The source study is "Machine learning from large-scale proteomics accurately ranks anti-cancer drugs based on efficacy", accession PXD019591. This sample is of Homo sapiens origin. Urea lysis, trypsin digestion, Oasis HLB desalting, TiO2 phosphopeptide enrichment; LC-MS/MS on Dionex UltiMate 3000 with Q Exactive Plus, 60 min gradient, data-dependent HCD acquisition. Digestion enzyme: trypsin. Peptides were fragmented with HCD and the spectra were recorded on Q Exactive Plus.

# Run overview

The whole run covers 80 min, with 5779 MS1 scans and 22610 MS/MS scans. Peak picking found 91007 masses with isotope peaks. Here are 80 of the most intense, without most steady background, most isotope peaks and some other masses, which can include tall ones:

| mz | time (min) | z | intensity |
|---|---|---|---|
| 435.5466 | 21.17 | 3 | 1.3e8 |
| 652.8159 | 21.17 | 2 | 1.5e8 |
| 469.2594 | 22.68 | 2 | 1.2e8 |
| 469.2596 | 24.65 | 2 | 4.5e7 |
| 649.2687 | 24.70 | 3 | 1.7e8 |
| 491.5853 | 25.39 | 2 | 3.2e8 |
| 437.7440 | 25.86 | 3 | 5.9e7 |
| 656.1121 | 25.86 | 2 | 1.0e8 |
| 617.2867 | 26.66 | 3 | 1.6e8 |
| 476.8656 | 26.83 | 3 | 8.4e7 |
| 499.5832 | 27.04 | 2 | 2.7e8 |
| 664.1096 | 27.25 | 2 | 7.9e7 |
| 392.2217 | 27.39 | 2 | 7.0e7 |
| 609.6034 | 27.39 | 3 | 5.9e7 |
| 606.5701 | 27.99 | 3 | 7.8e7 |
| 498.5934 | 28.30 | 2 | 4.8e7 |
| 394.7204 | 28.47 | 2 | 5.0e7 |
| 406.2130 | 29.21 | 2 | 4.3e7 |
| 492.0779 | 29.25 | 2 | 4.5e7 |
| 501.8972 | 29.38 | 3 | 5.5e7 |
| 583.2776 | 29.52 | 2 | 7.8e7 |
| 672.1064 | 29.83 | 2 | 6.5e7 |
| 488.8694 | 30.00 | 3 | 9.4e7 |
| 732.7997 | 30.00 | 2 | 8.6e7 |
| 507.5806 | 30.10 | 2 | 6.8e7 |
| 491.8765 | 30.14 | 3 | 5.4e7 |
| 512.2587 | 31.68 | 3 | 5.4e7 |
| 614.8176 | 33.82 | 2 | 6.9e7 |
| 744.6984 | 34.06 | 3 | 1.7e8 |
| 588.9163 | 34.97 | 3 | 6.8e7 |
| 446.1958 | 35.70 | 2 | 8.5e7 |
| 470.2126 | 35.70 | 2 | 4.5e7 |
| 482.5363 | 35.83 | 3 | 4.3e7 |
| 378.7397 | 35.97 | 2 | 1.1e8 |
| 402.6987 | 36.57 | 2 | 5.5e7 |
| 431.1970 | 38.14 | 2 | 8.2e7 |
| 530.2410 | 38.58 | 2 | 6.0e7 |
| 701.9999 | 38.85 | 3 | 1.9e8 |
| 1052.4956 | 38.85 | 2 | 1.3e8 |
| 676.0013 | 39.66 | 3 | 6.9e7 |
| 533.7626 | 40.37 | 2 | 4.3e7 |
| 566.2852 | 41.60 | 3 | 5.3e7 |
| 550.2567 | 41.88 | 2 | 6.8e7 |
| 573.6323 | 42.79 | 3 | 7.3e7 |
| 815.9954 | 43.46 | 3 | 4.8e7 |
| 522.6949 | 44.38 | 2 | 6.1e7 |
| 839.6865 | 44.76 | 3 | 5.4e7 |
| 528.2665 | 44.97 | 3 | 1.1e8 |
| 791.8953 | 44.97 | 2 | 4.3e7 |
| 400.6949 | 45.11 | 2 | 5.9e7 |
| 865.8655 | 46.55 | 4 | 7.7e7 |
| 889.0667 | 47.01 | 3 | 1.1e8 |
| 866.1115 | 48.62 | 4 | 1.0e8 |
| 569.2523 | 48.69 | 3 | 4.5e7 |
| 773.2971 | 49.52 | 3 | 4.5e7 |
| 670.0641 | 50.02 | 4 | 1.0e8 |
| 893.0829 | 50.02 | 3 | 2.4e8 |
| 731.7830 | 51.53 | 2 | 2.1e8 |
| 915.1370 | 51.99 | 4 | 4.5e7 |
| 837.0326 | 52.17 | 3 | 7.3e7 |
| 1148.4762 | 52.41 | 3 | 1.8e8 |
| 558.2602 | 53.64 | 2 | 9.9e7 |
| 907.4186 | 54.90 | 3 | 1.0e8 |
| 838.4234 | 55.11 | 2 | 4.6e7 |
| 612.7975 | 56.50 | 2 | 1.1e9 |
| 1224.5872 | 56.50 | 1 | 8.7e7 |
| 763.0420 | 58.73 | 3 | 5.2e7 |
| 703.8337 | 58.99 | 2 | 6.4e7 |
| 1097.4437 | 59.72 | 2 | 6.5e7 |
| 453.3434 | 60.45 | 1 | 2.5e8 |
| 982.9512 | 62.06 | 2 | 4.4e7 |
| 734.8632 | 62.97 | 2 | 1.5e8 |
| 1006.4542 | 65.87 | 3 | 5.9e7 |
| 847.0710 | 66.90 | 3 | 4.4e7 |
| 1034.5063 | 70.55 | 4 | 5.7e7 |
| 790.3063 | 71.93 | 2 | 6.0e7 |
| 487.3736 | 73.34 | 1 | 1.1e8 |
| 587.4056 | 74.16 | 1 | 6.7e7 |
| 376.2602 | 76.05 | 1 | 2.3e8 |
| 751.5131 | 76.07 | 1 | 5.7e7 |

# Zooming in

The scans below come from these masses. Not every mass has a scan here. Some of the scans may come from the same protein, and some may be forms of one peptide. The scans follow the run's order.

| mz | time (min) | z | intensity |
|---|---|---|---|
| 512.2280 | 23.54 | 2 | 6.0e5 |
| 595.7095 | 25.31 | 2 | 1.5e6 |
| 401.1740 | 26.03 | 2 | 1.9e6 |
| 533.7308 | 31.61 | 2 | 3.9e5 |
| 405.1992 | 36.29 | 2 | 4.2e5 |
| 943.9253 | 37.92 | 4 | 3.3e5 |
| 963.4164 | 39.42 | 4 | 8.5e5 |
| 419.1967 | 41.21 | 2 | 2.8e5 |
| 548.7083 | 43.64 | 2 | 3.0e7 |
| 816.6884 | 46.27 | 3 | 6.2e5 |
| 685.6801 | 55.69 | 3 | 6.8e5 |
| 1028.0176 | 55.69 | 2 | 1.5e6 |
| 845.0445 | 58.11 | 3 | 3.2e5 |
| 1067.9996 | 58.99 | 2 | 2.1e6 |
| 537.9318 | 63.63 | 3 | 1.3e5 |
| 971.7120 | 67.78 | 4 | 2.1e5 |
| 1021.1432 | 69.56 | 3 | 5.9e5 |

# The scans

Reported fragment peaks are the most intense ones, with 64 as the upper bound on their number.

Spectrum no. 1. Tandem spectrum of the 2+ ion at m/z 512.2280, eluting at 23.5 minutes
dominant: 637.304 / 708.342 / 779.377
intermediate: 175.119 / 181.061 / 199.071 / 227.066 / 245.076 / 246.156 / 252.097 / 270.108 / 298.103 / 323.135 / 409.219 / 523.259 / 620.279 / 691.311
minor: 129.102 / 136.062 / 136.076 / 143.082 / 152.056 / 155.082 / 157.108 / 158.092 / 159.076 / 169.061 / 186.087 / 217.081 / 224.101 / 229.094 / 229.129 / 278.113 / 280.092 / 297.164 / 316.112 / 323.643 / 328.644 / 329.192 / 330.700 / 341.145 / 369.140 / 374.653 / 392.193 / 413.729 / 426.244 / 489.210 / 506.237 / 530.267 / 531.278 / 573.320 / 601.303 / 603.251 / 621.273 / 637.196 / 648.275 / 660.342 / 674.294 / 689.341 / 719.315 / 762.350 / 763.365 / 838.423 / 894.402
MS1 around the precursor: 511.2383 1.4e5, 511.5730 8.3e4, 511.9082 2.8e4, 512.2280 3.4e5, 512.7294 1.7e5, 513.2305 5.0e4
Likeliest peptide: EDAANNYAR
How sure: 0.99
From: Tubulin alpha-1B chain (TUBA1B, P68363) (or a close relative)
Explained peaks: 136.08 = immonium Y, 143.08 = internal AA, 157.11 = y1-H2O, 158.09 = y1-NH3, 175.12 = y1, 186.09 = internal AN, 217.08 = a2, 227.07 = b2-H2O, 229.09 = internal NN, 229.13 = y2-NH3, 245.08 = b2, 246.16 = y2, 278.11 = internal NY, 298.10 = b3-H2O, 316.11 = b3, 369.14 = b4-H2O, 392.19 = y3-NH3, 409.22 = y3, 506.24 = y4-NH3, 523.26 = y4, 620.28 = y5-NH3, 637.30 = y5, 691.31 = y6-NH3, 708.34 = y6, 762.35 = y7-NH3, 779.38 = y7, 894.40 = y8

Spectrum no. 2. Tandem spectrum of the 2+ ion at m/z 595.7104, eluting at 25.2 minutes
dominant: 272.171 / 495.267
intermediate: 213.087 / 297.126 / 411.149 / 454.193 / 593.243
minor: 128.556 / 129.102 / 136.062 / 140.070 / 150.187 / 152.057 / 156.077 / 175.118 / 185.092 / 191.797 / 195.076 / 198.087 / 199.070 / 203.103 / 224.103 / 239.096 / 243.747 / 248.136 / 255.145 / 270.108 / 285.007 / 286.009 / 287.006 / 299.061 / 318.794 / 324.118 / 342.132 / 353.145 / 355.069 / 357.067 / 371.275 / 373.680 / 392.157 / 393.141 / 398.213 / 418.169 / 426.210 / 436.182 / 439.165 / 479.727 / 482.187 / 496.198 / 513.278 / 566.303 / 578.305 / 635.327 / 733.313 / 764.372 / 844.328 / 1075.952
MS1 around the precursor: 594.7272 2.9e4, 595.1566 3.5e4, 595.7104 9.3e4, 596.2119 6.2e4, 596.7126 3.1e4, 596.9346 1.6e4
Likeliest peptide: ETES[+79.9663]APGS[+79.9663]PR
How sure: 0.60
Other possibilities: ET[+79.9663]ESAPGS[+79.9663]PR - 0.40
From: La-related protein 1 (LARP1, Q6PKG0)
Explained peaks under the best match: 175.12 = y1, 203.10 = a2, 213.09 = b2-H2O, 248.14 = y5-H3PO4++, 255.15 = y2-NH3, 272.17 = y2, 297.13 = y5++, 342.13 = b3-H2O, 398.21 = y4-H3PO4, 439.17 = y3, 495.27 = y5-H3PO4, 496.20 = y4, 566.30 = y6-H3PO4, 593.24 = y5

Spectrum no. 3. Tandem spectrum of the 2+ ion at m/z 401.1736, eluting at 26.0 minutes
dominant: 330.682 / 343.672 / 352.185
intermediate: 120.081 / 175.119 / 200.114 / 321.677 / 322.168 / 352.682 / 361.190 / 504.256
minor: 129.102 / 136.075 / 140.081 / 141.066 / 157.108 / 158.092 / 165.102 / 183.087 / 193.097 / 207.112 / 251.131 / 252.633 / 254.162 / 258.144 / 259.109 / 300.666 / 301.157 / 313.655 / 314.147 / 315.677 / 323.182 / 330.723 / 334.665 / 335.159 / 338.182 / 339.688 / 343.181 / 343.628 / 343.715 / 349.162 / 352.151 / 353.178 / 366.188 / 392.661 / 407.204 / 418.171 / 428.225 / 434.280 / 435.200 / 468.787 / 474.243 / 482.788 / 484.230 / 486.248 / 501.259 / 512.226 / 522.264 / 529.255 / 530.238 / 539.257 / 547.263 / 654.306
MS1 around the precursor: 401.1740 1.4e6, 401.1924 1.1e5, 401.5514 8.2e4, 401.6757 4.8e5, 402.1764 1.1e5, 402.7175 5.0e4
Likeliest peptide: unidentified

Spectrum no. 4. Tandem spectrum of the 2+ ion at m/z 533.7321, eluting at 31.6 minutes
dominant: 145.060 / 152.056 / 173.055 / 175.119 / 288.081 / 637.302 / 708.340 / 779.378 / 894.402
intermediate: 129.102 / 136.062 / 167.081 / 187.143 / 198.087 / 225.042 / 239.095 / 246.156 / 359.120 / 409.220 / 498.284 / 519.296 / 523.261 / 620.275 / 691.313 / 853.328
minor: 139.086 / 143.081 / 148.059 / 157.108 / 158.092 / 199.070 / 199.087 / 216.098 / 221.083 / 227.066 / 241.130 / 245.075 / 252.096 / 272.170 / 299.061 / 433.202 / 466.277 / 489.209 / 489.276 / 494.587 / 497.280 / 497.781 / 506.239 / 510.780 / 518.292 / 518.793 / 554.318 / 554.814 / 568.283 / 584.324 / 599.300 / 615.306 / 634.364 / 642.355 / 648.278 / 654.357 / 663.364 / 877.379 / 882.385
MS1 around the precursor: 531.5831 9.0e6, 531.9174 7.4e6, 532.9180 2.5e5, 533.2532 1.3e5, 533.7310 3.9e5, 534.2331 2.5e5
Against scan 1, this peptide measures about 43.01 Da heavier. Shared peaks include scan 1's y1, y2, y3, y4, y5, y6, y7 and y8. Shifted by that mass: that scan's b2 to 288.08, b3 to 359.12.
Likeliest peptide: [+43.0058]-EDAANNYAR
How sure: 0.90
From: Tubulin alpha-1B chain (TUBA1B, P68363) (or a close relative)
Explained peaks: 143.08 = internal AA, 145.06 = a1, 157.11 = y1-H2O, 158.09 = y1-NH3, 173.06 = b1, 175.12 = y1, 246.16 = y2, 288.08 = b2, 359.12 = b3, 409.22 = y3, 506.24 = y4-NH3, 523.26 = y4, 620.28 = y5-NH3, 637.30 = y5, 691.31 = y6-NH3, 708.34 = y6, 779.38 = y7, 877.38 = y8-NH3, 894.40 = y8

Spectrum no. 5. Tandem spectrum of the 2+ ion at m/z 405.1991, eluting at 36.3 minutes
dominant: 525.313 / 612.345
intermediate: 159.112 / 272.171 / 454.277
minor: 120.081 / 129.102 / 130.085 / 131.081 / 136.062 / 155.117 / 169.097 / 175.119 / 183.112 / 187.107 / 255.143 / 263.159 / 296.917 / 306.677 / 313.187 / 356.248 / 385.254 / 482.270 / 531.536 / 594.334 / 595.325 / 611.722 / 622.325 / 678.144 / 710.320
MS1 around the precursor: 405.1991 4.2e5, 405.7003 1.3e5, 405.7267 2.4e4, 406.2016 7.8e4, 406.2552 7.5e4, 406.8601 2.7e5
Likeliest peptide: VSAS[+79.9663]LPR
How sure: 0.99
From: LIM domain only protein 7 (LMO7, Q8WWI1)
Explained peaks: 159.11 = a2, 169.10 = b2-H2O, 175.12 = y1, 187.11 = b2, 255.14 = y2-NH3, 263.16 = y5-H3PO4++, 272.17 = y2, 306.68 = y6-H3PO4++, 385.25 = y3, 454.28 = y4-H3PO4, 525.31 = y5-H3PO4, 612.35 = y6-H3PO4, 710.32 = y6

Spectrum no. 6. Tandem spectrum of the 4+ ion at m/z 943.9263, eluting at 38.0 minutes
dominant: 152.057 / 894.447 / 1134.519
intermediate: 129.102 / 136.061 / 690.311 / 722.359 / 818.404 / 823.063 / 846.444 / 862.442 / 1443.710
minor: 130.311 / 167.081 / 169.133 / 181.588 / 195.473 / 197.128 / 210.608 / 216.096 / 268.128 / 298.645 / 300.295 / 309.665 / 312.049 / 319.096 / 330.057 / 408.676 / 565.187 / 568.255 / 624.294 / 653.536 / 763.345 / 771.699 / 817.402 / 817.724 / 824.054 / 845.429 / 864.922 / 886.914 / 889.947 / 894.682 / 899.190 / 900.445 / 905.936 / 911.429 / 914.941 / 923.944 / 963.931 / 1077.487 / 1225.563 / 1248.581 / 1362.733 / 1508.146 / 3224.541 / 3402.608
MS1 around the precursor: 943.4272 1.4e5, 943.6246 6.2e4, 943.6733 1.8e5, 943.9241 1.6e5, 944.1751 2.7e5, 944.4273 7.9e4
Likeliest peptide: KTSIKS[+79.9663]HMSGS[+79.9663]PGPGGSNTAPSTPVIGGSDKPGMEEK at M+2
How sure: 0.15
Other possibilities: KTS[+79.9663]IKSHMSGS[+79.9663]PGPGGSNTAPSTPVIGGSDKPGMEEK at M+2 - 0.10; KTSIKSHMS[+79.9663]GS[+79.9663]PGPGGSNTAPSTPVIGGSDKPGMEEK at M+2 - 0.10; KTSIKSHMSGS[+79.9663]PGPGGS[+79.9663]NTAPSTPVIGGSDKPGMEEK at M+2 - 0.10
From: Extended synaptotagmin-2 (ESYT2, A0FGR8), if the peptide is right
Explained peaks under the best match: 129.10 = y1-H2O, 624.29 = y12++, 690.31 = y6, 722.36 = y14++, 771.70 = y24+++, 818.40 = y7, 823.06 = y26+++, 864.92 = y17++, 900.45 = y18++, 1077.49 = y10, 1134.52 = y11, 1225.56 = y26-NH3++, 1443.71 = y14

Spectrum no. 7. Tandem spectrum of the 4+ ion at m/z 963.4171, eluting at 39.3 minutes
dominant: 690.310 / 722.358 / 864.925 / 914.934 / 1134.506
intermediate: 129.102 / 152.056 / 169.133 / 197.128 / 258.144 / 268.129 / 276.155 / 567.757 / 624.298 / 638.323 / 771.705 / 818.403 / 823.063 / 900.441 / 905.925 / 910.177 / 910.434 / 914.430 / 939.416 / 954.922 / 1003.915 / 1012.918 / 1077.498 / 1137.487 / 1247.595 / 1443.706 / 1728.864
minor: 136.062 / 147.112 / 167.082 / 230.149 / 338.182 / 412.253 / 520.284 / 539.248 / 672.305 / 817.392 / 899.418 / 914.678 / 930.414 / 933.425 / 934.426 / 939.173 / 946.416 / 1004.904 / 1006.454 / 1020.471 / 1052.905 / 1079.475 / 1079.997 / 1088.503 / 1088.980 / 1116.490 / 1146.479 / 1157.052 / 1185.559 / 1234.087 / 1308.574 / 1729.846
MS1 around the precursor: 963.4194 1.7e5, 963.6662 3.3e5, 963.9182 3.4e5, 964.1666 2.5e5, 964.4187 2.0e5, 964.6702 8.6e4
Likeliest peptide: KTS[+79.9663]IKSHMS[+79.9663]GS[+79.9663]PGPGGSNTAPSTPVIGGSDKPGMEEK
How sure: 0.45
Other possibilities: KTS[+79.9663]IKS[+79.9663]HMSGS[+79.9663]PGPGGSNTAPSTPVIGGSDKPGMEEK - 0.25; KTSIKS[+79.9663]HMS[+79.9663]GS[+79.9663]PGPGGSNTAPSTPVIGGSDKPGMEEK - 0.10; KTS[+79.9663]IKS[+79.9663]HMS[+79.9663]GSPGPGGSNTAPSTPVIGGSDKPGMEEK - 0.10
From: Extended synaptotagmin-2 (ESYT2, A0FGR8)
Explained peaks under the best match: 129.10 = y1-H2O, 147.11 = y1, 169.13 = internal PV-CO, 197.13 = internal PV, 230.15 = b2, 258.14 = y2-H2O, 276.16 = y2, 412.25 = b4-H3PO4, 539.25 = y10++, 567.76 = y11++, 624.30 = y12++, 638.32 = b5, 672.31 = y6-H2O, 690.31 = y6, 722.36 = y14++, 771.71 = y24+++, 818.40 = y7, 823.06 = y26+++, 864.93 = y17++, 900.44 = y18++, 933.43 = y8, 934.43 = y8 iso1, 1012.92 = b20-H3PO4++, 1020.47 = y9, 1052.91 = b20-H2O++, 1077.50 = y10, 1116.49 = y11-H2O, 1134.51 = y11, 1157.05 = y24++, 1185.56 = y25++, 1234.09 = y26++, 1247.60 = y12, 1308.57 = y27-H2O++, 1443.71 = y14, 1728.86 = y17

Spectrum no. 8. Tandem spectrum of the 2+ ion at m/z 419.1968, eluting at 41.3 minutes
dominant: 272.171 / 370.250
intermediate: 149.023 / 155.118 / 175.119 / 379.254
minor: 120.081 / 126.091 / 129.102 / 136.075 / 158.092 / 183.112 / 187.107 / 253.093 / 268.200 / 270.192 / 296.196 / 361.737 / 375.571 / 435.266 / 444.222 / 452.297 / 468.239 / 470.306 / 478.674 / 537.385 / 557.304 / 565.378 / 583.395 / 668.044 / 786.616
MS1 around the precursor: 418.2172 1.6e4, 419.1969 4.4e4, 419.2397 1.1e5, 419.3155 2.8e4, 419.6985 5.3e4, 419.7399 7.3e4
Likeliest peptide: S[+79.9663]LLGDPR
How sure: 0.80
From: Junction-mediating and -regulatory protein (JMY, Q8N9B5), if the peptide is right
Explained peaks: 158.09 = y1-NH3, 175.12 = y1, 183.11 = b2-H3PO4, 253.09 = a2, 272.17 = y2, 296.20 = b3-H3PO4, 444.22 = y4, 468.24 = b5-H3PO4, 557.30 = y5

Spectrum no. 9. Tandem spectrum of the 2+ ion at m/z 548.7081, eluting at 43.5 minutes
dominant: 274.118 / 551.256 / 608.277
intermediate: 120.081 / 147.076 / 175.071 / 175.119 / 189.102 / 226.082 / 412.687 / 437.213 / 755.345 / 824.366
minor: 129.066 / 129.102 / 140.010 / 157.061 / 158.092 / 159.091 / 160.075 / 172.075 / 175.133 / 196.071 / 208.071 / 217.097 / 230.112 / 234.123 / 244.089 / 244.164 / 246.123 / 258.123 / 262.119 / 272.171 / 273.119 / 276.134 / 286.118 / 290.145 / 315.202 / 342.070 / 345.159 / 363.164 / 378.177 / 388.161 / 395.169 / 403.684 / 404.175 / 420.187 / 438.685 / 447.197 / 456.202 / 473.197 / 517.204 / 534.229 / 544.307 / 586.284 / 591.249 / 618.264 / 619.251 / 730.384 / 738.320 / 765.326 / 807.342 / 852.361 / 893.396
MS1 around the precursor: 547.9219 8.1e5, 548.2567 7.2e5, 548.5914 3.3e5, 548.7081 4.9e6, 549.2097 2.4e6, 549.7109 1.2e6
Likeliest peptide: SSS[+79.9663]FGNFDR
How sure: 0.99
From: SAM domain-containing protein SAMSN-1 (SAMSN1, Q9NSI8)
Explained peaks: 120.08 = immonium F, 147.08 = a2, 157.06 = b2-H2O, 158.09 = y1-NH3, 175.07 = b2, 175.12 = y1, 234.12 = internal NF-CO, 244.09 = b3-H3PO4, 262.12 = internal NF, 273.12 = y2-NH3, 276.13 = y4++, 290.15 = y2, 342.07 = b3, 378.18 = y6++, 412.69 = y7-H3PO4++, 420.19 = y3-NH3, 437.21 = y3, 456.20 = y8-H3PO4++, 534.23 = y4-NH3, 551.26 = y4, 591.25 = y5-NH3, 608.28 = y5, 738.32 = y6-NH3, 755.35 = y6, 824.37 = y7-H3PO4

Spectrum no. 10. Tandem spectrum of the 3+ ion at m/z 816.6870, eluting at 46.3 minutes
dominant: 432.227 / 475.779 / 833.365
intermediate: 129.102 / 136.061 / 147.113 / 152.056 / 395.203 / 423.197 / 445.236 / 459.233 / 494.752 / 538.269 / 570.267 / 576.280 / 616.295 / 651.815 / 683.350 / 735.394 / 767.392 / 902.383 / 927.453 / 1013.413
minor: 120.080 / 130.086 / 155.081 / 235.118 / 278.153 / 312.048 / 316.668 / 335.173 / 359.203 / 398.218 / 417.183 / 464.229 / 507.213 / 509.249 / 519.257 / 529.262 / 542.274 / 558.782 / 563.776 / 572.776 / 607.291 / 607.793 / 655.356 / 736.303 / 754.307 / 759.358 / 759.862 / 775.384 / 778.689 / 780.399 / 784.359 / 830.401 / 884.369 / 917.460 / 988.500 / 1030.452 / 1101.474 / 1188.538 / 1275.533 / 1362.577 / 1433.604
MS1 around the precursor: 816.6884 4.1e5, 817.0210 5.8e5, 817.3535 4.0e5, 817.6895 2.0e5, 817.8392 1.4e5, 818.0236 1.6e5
Likeliest peptide: DGLHFLPHASS[+79.9663]SAQSPC[+57.0215]GSPGMK
How sure: 0.50
Other possibilities: DGLHFLPHASSSAQS[+79.9663]PC[+57.0215]GSPGMK - 0.20; DGLHFLPHASSS[+79.9663]AQSPC[+57.0215]GSPGMK - 0.15; DGLHFLPHAS[+79.9663]SSAQSPC[+57.0215]GSPGMK - 0.15
From: Girdin (CCDC88A, Q3V6T2)
Explained peaks under the best match: 120.08 = immonium F, 129.10 = y1-H2O, 130.09 = y1-NH3, 147.11 = y1, 155.08 = internal PG, 235.12 = internal PH, 278.15 = y2, 335.17 = y3, 395.20 = a4, 398.22 = internal LHF, 417.18 = y8++, 423.20 = b4, 432.23 = y4, 459.23 = b8++, 494.75 = b9++, 519.26 = y5, 529.26 = b10-H2O++, 538.27 = b10++, 542.27 = a5, 570.27 = b5, 572.78 = b11-H3PO4++, 576.28 = y6, 616.30 = b12-H3PO4++, 651.82 = b13-H3PO4++, 655.36 = a6, 683.35 = b6, 736.30 = y7, 759.36 = b15-H3PO4++, 780.40 = b7, 833.37 = y8, 902.38 = y9-H2O, 917.46 = b8, 988.50 = b9, 1030.45 = y10-H2O, 1101.47 = y11-H2O, 1275.53 = y13-H3PO4, 1362.58 = y14-H3PO4, 1433.60 = y15-H3PO4

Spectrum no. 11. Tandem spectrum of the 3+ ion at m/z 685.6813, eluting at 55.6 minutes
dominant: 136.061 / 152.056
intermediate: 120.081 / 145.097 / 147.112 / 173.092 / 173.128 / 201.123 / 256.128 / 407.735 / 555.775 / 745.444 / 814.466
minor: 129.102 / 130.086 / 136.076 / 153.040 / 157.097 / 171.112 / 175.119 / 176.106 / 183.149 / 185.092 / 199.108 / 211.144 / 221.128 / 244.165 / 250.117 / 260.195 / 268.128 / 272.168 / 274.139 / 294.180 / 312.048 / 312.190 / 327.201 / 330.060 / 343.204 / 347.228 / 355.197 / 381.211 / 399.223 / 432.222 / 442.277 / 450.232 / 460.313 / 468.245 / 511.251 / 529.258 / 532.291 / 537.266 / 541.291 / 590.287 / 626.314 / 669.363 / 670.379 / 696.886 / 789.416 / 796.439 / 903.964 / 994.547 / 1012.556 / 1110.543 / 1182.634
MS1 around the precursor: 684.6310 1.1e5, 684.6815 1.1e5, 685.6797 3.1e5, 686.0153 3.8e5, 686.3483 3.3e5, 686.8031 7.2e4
Likeliest peptide: TATVSSPLTSPTS[+79.9663]PSTLSLK
How sure: 0.90
From: Bridging integrator 2 (BIN2, Q9UBW5)
Explained peaks: 129.10 = y1-H2O, 130.09 = y1-NH3, 145.10 = a2, 147.11 = y1, 173.09 = b2, 256.13 = b3-H2O, 260.20 = y2, 274.14 = b3, 294.18 = internal PLT-H2O, 312.19 = internal PLT, 347.23 = y3, 355.20 = b4-H2O, 399.22 = internal SPLT, 407.74 = y8-H3PO4++, 460.31 = y4, 529.26 = b6-H2O, 555.78 = y10++, 590.29 = y11-H2O++, 626.31 = b7-H2O, 745.44 = y7, 814.47 = y8-H3PO4, 1110.54 = y10

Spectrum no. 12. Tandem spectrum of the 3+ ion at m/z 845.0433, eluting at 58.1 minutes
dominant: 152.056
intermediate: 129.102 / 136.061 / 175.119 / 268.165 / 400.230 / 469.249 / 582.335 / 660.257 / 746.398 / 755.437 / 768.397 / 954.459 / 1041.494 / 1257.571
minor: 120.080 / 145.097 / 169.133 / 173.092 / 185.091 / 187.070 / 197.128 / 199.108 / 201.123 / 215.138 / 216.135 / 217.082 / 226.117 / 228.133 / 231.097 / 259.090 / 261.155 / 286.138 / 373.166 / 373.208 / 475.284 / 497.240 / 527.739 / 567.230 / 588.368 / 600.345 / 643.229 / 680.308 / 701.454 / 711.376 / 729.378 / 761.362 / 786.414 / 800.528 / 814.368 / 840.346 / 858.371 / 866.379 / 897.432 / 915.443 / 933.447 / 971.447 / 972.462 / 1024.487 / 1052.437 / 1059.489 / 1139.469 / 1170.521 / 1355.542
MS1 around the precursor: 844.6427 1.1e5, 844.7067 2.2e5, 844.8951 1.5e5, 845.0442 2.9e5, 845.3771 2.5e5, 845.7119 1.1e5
Likeliest peptide: ATLSSTSGLDLMSESGEGEIS[+79.9663]PQR at M+1
How sure: 0.99
From: LIM domain only protein 7 (LMO7, Q8WWI1)
Explained peaks: 145.10 = a2, 173.09 = b2, 175.12 = y1, 187.07 = internal GE, 197.13 = internal TL-H2O, 201.12 = internal LS, 215.14 = internal TL, 217.08 = internal SE, 226.12 = internal PQ, 268.17 = b3-H2O, 286.14 = internal GLD, 373.21 = b4, 400.23 = y3, 469.25 = y4-H3PO4, 567.23 = y4, 582.34 = y5-H3PO4, 680.31 = y5, 711.38 = y6-H3PO4, 768.40 = y7-H3PO4, 866.38 = y7, 897.43 = y8-H3PO4, 915.44 = b10-H2O, 933.45 = b10, 954.46 = y9-H3PO4, 1041.49 = y10-H3PO4, 1052.44 = y9, 1139.47 = y10, 1257.57 = y12-H3PO4, 1355.54 = y12

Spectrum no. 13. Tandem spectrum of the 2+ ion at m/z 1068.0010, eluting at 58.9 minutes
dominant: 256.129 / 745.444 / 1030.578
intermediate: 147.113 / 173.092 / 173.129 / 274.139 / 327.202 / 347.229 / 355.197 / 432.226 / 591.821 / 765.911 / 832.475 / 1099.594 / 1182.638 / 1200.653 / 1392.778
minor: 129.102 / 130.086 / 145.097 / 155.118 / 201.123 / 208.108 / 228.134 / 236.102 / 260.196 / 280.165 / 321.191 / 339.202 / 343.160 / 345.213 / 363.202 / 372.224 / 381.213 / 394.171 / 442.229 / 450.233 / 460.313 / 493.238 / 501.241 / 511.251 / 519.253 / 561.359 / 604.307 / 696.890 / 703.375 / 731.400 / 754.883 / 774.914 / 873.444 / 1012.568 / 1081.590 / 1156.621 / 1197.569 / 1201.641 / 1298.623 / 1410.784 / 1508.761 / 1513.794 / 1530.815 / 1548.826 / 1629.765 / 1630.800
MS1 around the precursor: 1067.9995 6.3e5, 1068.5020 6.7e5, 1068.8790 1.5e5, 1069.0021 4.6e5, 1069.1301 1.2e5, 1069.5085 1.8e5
Compared with scan 11, this peptide measures about 79.97 Da heavier. The peaks in common include scan 11's b2, b3, y1, y2, y3, y4 and y7.
Likeliest peptide: TATVSS[+79.9663]PLTS[+79.9663]PTSPSTLSLK
How sure: 0.60
Other possibilities: TATVS[+79.9663]SPLTS[+79.9663]PTSPSTLSLK - 0.35
From: Bridging integrator 2 (BIN2, Q9UBW5)
Explained peaks under the best match: 129.10 = y1-H2O, 130.09 = y1-NH3, 145.10 = a2, 147.11 = y1, 173.09 = b2, 173.13 = internal TV-CO, 201.12 = internal TV, 256.13 = b3-H2O, 260.20 = y2, 274.14 = b3, 347.23 = y3, 355.20 = b4-H2O, 442.23 = b5-H2O, 460.31 = y4, 561.36 = y5, 745.44 = y7, 754.88 = y14++, 832.48 = y8, 1012.57 = y10-H2O, 1030.58 = y10, 1099.59 = y11-H3PO4, 1197.57 = y11, 1200.65 = y12-H3PO4, 1298.62 = y12, 1410.78 = y14-H3PO4, 1508.76 = y14

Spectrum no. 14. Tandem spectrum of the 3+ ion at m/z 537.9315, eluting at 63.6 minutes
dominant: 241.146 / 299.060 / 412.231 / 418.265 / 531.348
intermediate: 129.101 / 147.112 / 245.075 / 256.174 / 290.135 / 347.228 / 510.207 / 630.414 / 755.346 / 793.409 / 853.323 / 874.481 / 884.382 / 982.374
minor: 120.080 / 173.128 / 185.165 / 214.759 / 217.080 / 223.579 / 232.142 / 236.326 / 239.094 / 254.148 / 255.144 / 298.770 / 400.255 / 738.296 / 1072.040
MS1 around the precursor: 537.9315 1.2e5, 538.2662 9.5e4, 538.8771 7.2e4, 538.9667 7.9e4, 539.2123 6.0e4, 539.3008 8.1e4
Likeliest peptide: RVSS[+79.9663]PMDEVLASLK
How sure: 0.75
Other possibilities: RVS[+79.9663]SPMDEVLASLK - 0.20
From: Junction-mediating and -regulatory protein (JMY, Q8N9B5)
Explained peaks under the best match: 120.08 = b2-NH3++, 129.10 = y1-H2O, 147.11 = y1, 217.08 = internal DE-CO, 245.08 = internal DE, 255.14 = b5-H3PO4++, 256.17 = b2, 347.23 = y3, 400.26 = y4-H2O, 412.23 = b4-H3PO4, 418.27 = y4, 510.21 = b4, 531.35 = y5, 630.41 = y6, 738.30 = b6, 755.35 = b7-H3PO4, 853.32 = b7, 874.48 = y8, 884.38 = b8-H3PO4, 982.37 = b8

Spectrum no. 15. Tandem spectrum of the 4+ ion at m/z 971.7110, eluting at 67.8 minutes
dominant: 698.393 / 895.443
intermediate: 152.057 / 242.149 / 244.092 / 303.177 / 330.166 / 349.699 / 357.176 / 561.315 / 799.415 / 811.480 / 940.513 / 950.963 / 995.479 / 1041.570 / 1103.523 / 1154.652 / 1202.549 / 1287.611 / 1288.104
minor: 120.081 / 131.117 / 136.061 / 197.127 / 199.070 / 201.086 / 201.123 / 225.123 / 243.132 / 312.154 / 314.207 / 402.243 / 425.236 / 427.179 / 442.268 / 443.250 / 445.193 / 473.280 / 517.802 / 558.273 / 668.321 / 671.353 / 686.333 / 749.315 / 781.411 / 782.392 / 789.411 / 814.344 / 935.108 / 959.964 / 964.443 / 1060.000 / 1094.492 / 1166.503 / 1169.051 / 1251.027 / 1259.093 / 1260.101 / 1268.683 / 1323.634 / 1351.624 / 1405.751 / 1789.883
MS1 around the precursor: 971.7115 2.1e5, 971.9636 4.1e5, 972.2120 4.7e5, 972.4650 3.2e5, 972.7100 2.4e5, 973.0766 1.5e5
Likeliest peptide: LQDISELLATGAGLS[+79.9663]ESEAEPDGDHNITELPQAVAGR
How sure: 0.90
Other possibilities: LQDISELLATGAGLSES[+79.9663]EAEPDGDHNITELPQAVAGR - 0.10
From: Suppressor of SWI4 1 homolog (PPAN, Q9NQ55)
Explained peaks under the best match: 201.09 = internal EA, 201.12 = internal IS, 225.12 = b2-NH3, 242.15 = b2, 243.13 = internal EL, 244.09 = internal QD, 303.18 = y3, 312.15 = internal ISE-H2O, 330.17 = internal ISE, 349.70 = y7++, 357.18 = b3, 402.24 = y4, 427.18 = internal EAEP, 443.25 = internal ISEL, 445.19 = internal DISE, 473.28 = y5, 668.32 = b6-H2O, 686.33 = b6, 698.39 = y7, 781.41 = b7-H2O, 782.39 = b7-NH3, 789.41 = y15++, 799.42 = b7, 811.48 = y8, 895.44 = y17++, 940.51 = y9, 950.96 = y18-H2O++, 959.96 = y18++, 995.48 = y19++, 1041.57 = y10, 1060.00 = y20++, 1103.52 = y21++, 1154.65 = y11, 1202.55 = y23-H3PO4++, 1259.09 = y24-H3PO4++, 1268.68 = y12, 1287.61 = y25-H3PO4++, 1288.10 = y25-H3PO4++ iso1, 1351.62 = y27-H3PO4++, 1405.75 = y13, 1789.88 = y17

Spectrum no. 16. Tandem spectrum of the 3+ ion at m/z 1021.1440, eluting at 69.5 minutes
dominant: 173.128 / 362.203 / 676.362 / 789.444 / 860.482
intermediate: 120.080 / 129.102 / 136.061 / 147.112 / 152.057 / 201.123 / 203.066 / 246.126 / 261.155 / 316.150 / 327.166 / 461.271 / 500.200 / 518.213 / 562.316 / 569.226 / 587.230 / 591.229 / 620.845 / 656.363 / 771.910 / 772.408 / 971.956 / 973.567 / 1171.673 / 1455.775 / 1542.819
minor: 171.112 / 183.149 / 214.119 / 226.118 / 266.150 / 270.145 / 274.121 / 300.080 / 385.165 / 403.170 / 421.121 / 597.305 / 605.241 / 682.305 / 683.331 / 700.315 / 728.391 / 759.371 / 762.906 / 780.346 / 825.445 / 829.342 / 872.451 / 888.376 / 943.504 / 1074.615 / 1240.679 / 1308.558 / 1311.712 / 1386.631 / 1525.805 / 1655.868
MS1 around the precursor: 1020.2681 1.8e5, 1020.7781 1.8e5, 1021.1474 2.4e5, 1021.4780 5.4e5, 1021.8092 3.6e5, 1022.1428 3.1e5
Likeliest peptide: SIDSDSLGMEC[+57.0215]IISGSAS[+79.9663]PTLAINTVTNK
How sure: 0.99
From: Forkhead box protein J3 (FOXJ3, Q9UPW0)
Explained peaks: 129.10 = y1-H2O, 147.11 = y1, 171.11 = internal LG, 173.13 = a2, 201.12 = b2, 203.07 = internal DS, 246.13 = internal C[+57.0215]I-CO, 261.16 = y2, 274.12 = internal C[+57.0215]I, 316.15 = b3, 362.20 = y3, 421.12 = internal MEC[+57.0215], 461.27 = y4, 500.20 = b5-H2O, 518.21 = b5, 562.32 = y5, 587.23 = b6-H2O, 605.24 = b6, 620.85 = y12-H3PO4++, 656.36 = y13-H3PO4++, 676.36 = y6, 700.32 = b7-H2O, 728.39 = y15-H3PO4++, 771.91 = y16-H3PO4++, 772.41 = y16-H3PO4++ iso1, 789.44 = y7, 860.48 = y8, 888.38 = b9-H2O, 973.57 = y9, 1074.62 = y10, 1171.67 = y11, 1240.68 = y12-H3PO4, 1455.78 = y15-H3PO4, 1542.82 = y16-H3PO4

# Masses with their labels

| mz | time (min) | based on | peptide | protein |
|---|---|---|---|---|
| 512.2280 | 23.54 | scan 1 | EDAANNYAR | TUBA1B (or a close relative) |
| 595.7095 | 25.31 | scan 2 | ETES[+79.9663]APGS[+79.9663]PR (site uncertain) | LARP1 |
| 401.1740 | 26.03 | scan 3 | unlabelled | - |
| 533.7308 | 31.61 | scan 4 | [+43.0058]-EDAANNYAR | TUBA1B (or a close relative) |
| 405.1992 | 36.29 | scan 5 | VSAS[+79.9663]LPR | LMO7 |
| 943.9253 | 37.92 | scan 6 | KTSIKS[+79.9663]HMSGS[+79.9663]PGPGGSNTAPSTPVIGGSDKPGMEEK at M+2 (only a guess) | ESYT2, if the peptide is right |
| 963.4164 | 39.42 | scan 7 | KTS[+79.9663]IKSHMS[+79.9663]GS[+79.9663]PGPGGSNTAPSTPVIGGSDKPGMEEK (site uncertain) | ESYT2 |
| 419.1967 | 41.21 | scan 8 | S[+79.9663]LLGDPR (uncertain) | JMY, if the peptide is right |
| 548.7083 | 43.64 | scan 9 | SSS[+79.9663]FGNFDR | SAMSN1 |
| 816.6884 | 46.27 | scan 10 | DGLHFLPHASS[+79.9663]SAQSPC[+57.0215]GSPGMK (site uncertain) | CCDC88A |
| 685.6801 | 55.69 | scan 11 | TATVSSPLTSPTS[+79.9663]PSTLSLK | BIN2 |
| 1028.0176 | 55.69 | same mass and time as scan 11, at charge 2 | TATVSSPLTSPTS[+79.9663]PSTLSLK | BIN2 |
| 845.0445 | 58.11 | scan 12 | ATLSSTSGLDLMSESGEGEIS[+79.9663]PQR at M+1 | LMO7 |
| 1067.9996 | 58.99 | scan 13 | TATVSS[+79.9663]PLTS[+79.9663]PTSPSTLSLK (site uncertain) | BIN2 |
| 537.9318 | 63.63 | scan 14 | RVSS[+79.9663]PMDEVLASLK (site uncertain) | JMY |
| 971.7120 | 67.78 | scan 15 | LQDISELLATGAGLS[+79.9663]ESEAEPDGDHNITELPQAVAGR (site uncertain) | PPAN |
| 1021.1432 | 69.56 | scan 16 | SIDSDSLGMEC[+57.0215]IISGSAS[+79.9663]PTLAINTVTNK | FOXJ3 |

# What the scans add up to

- Scans 5 and 12: 2 peptides of LIM domain only protein 7 (LMO7, Q8WWI1). These scans cover residues 892-898 and 1006-1029 of its 1683 residues.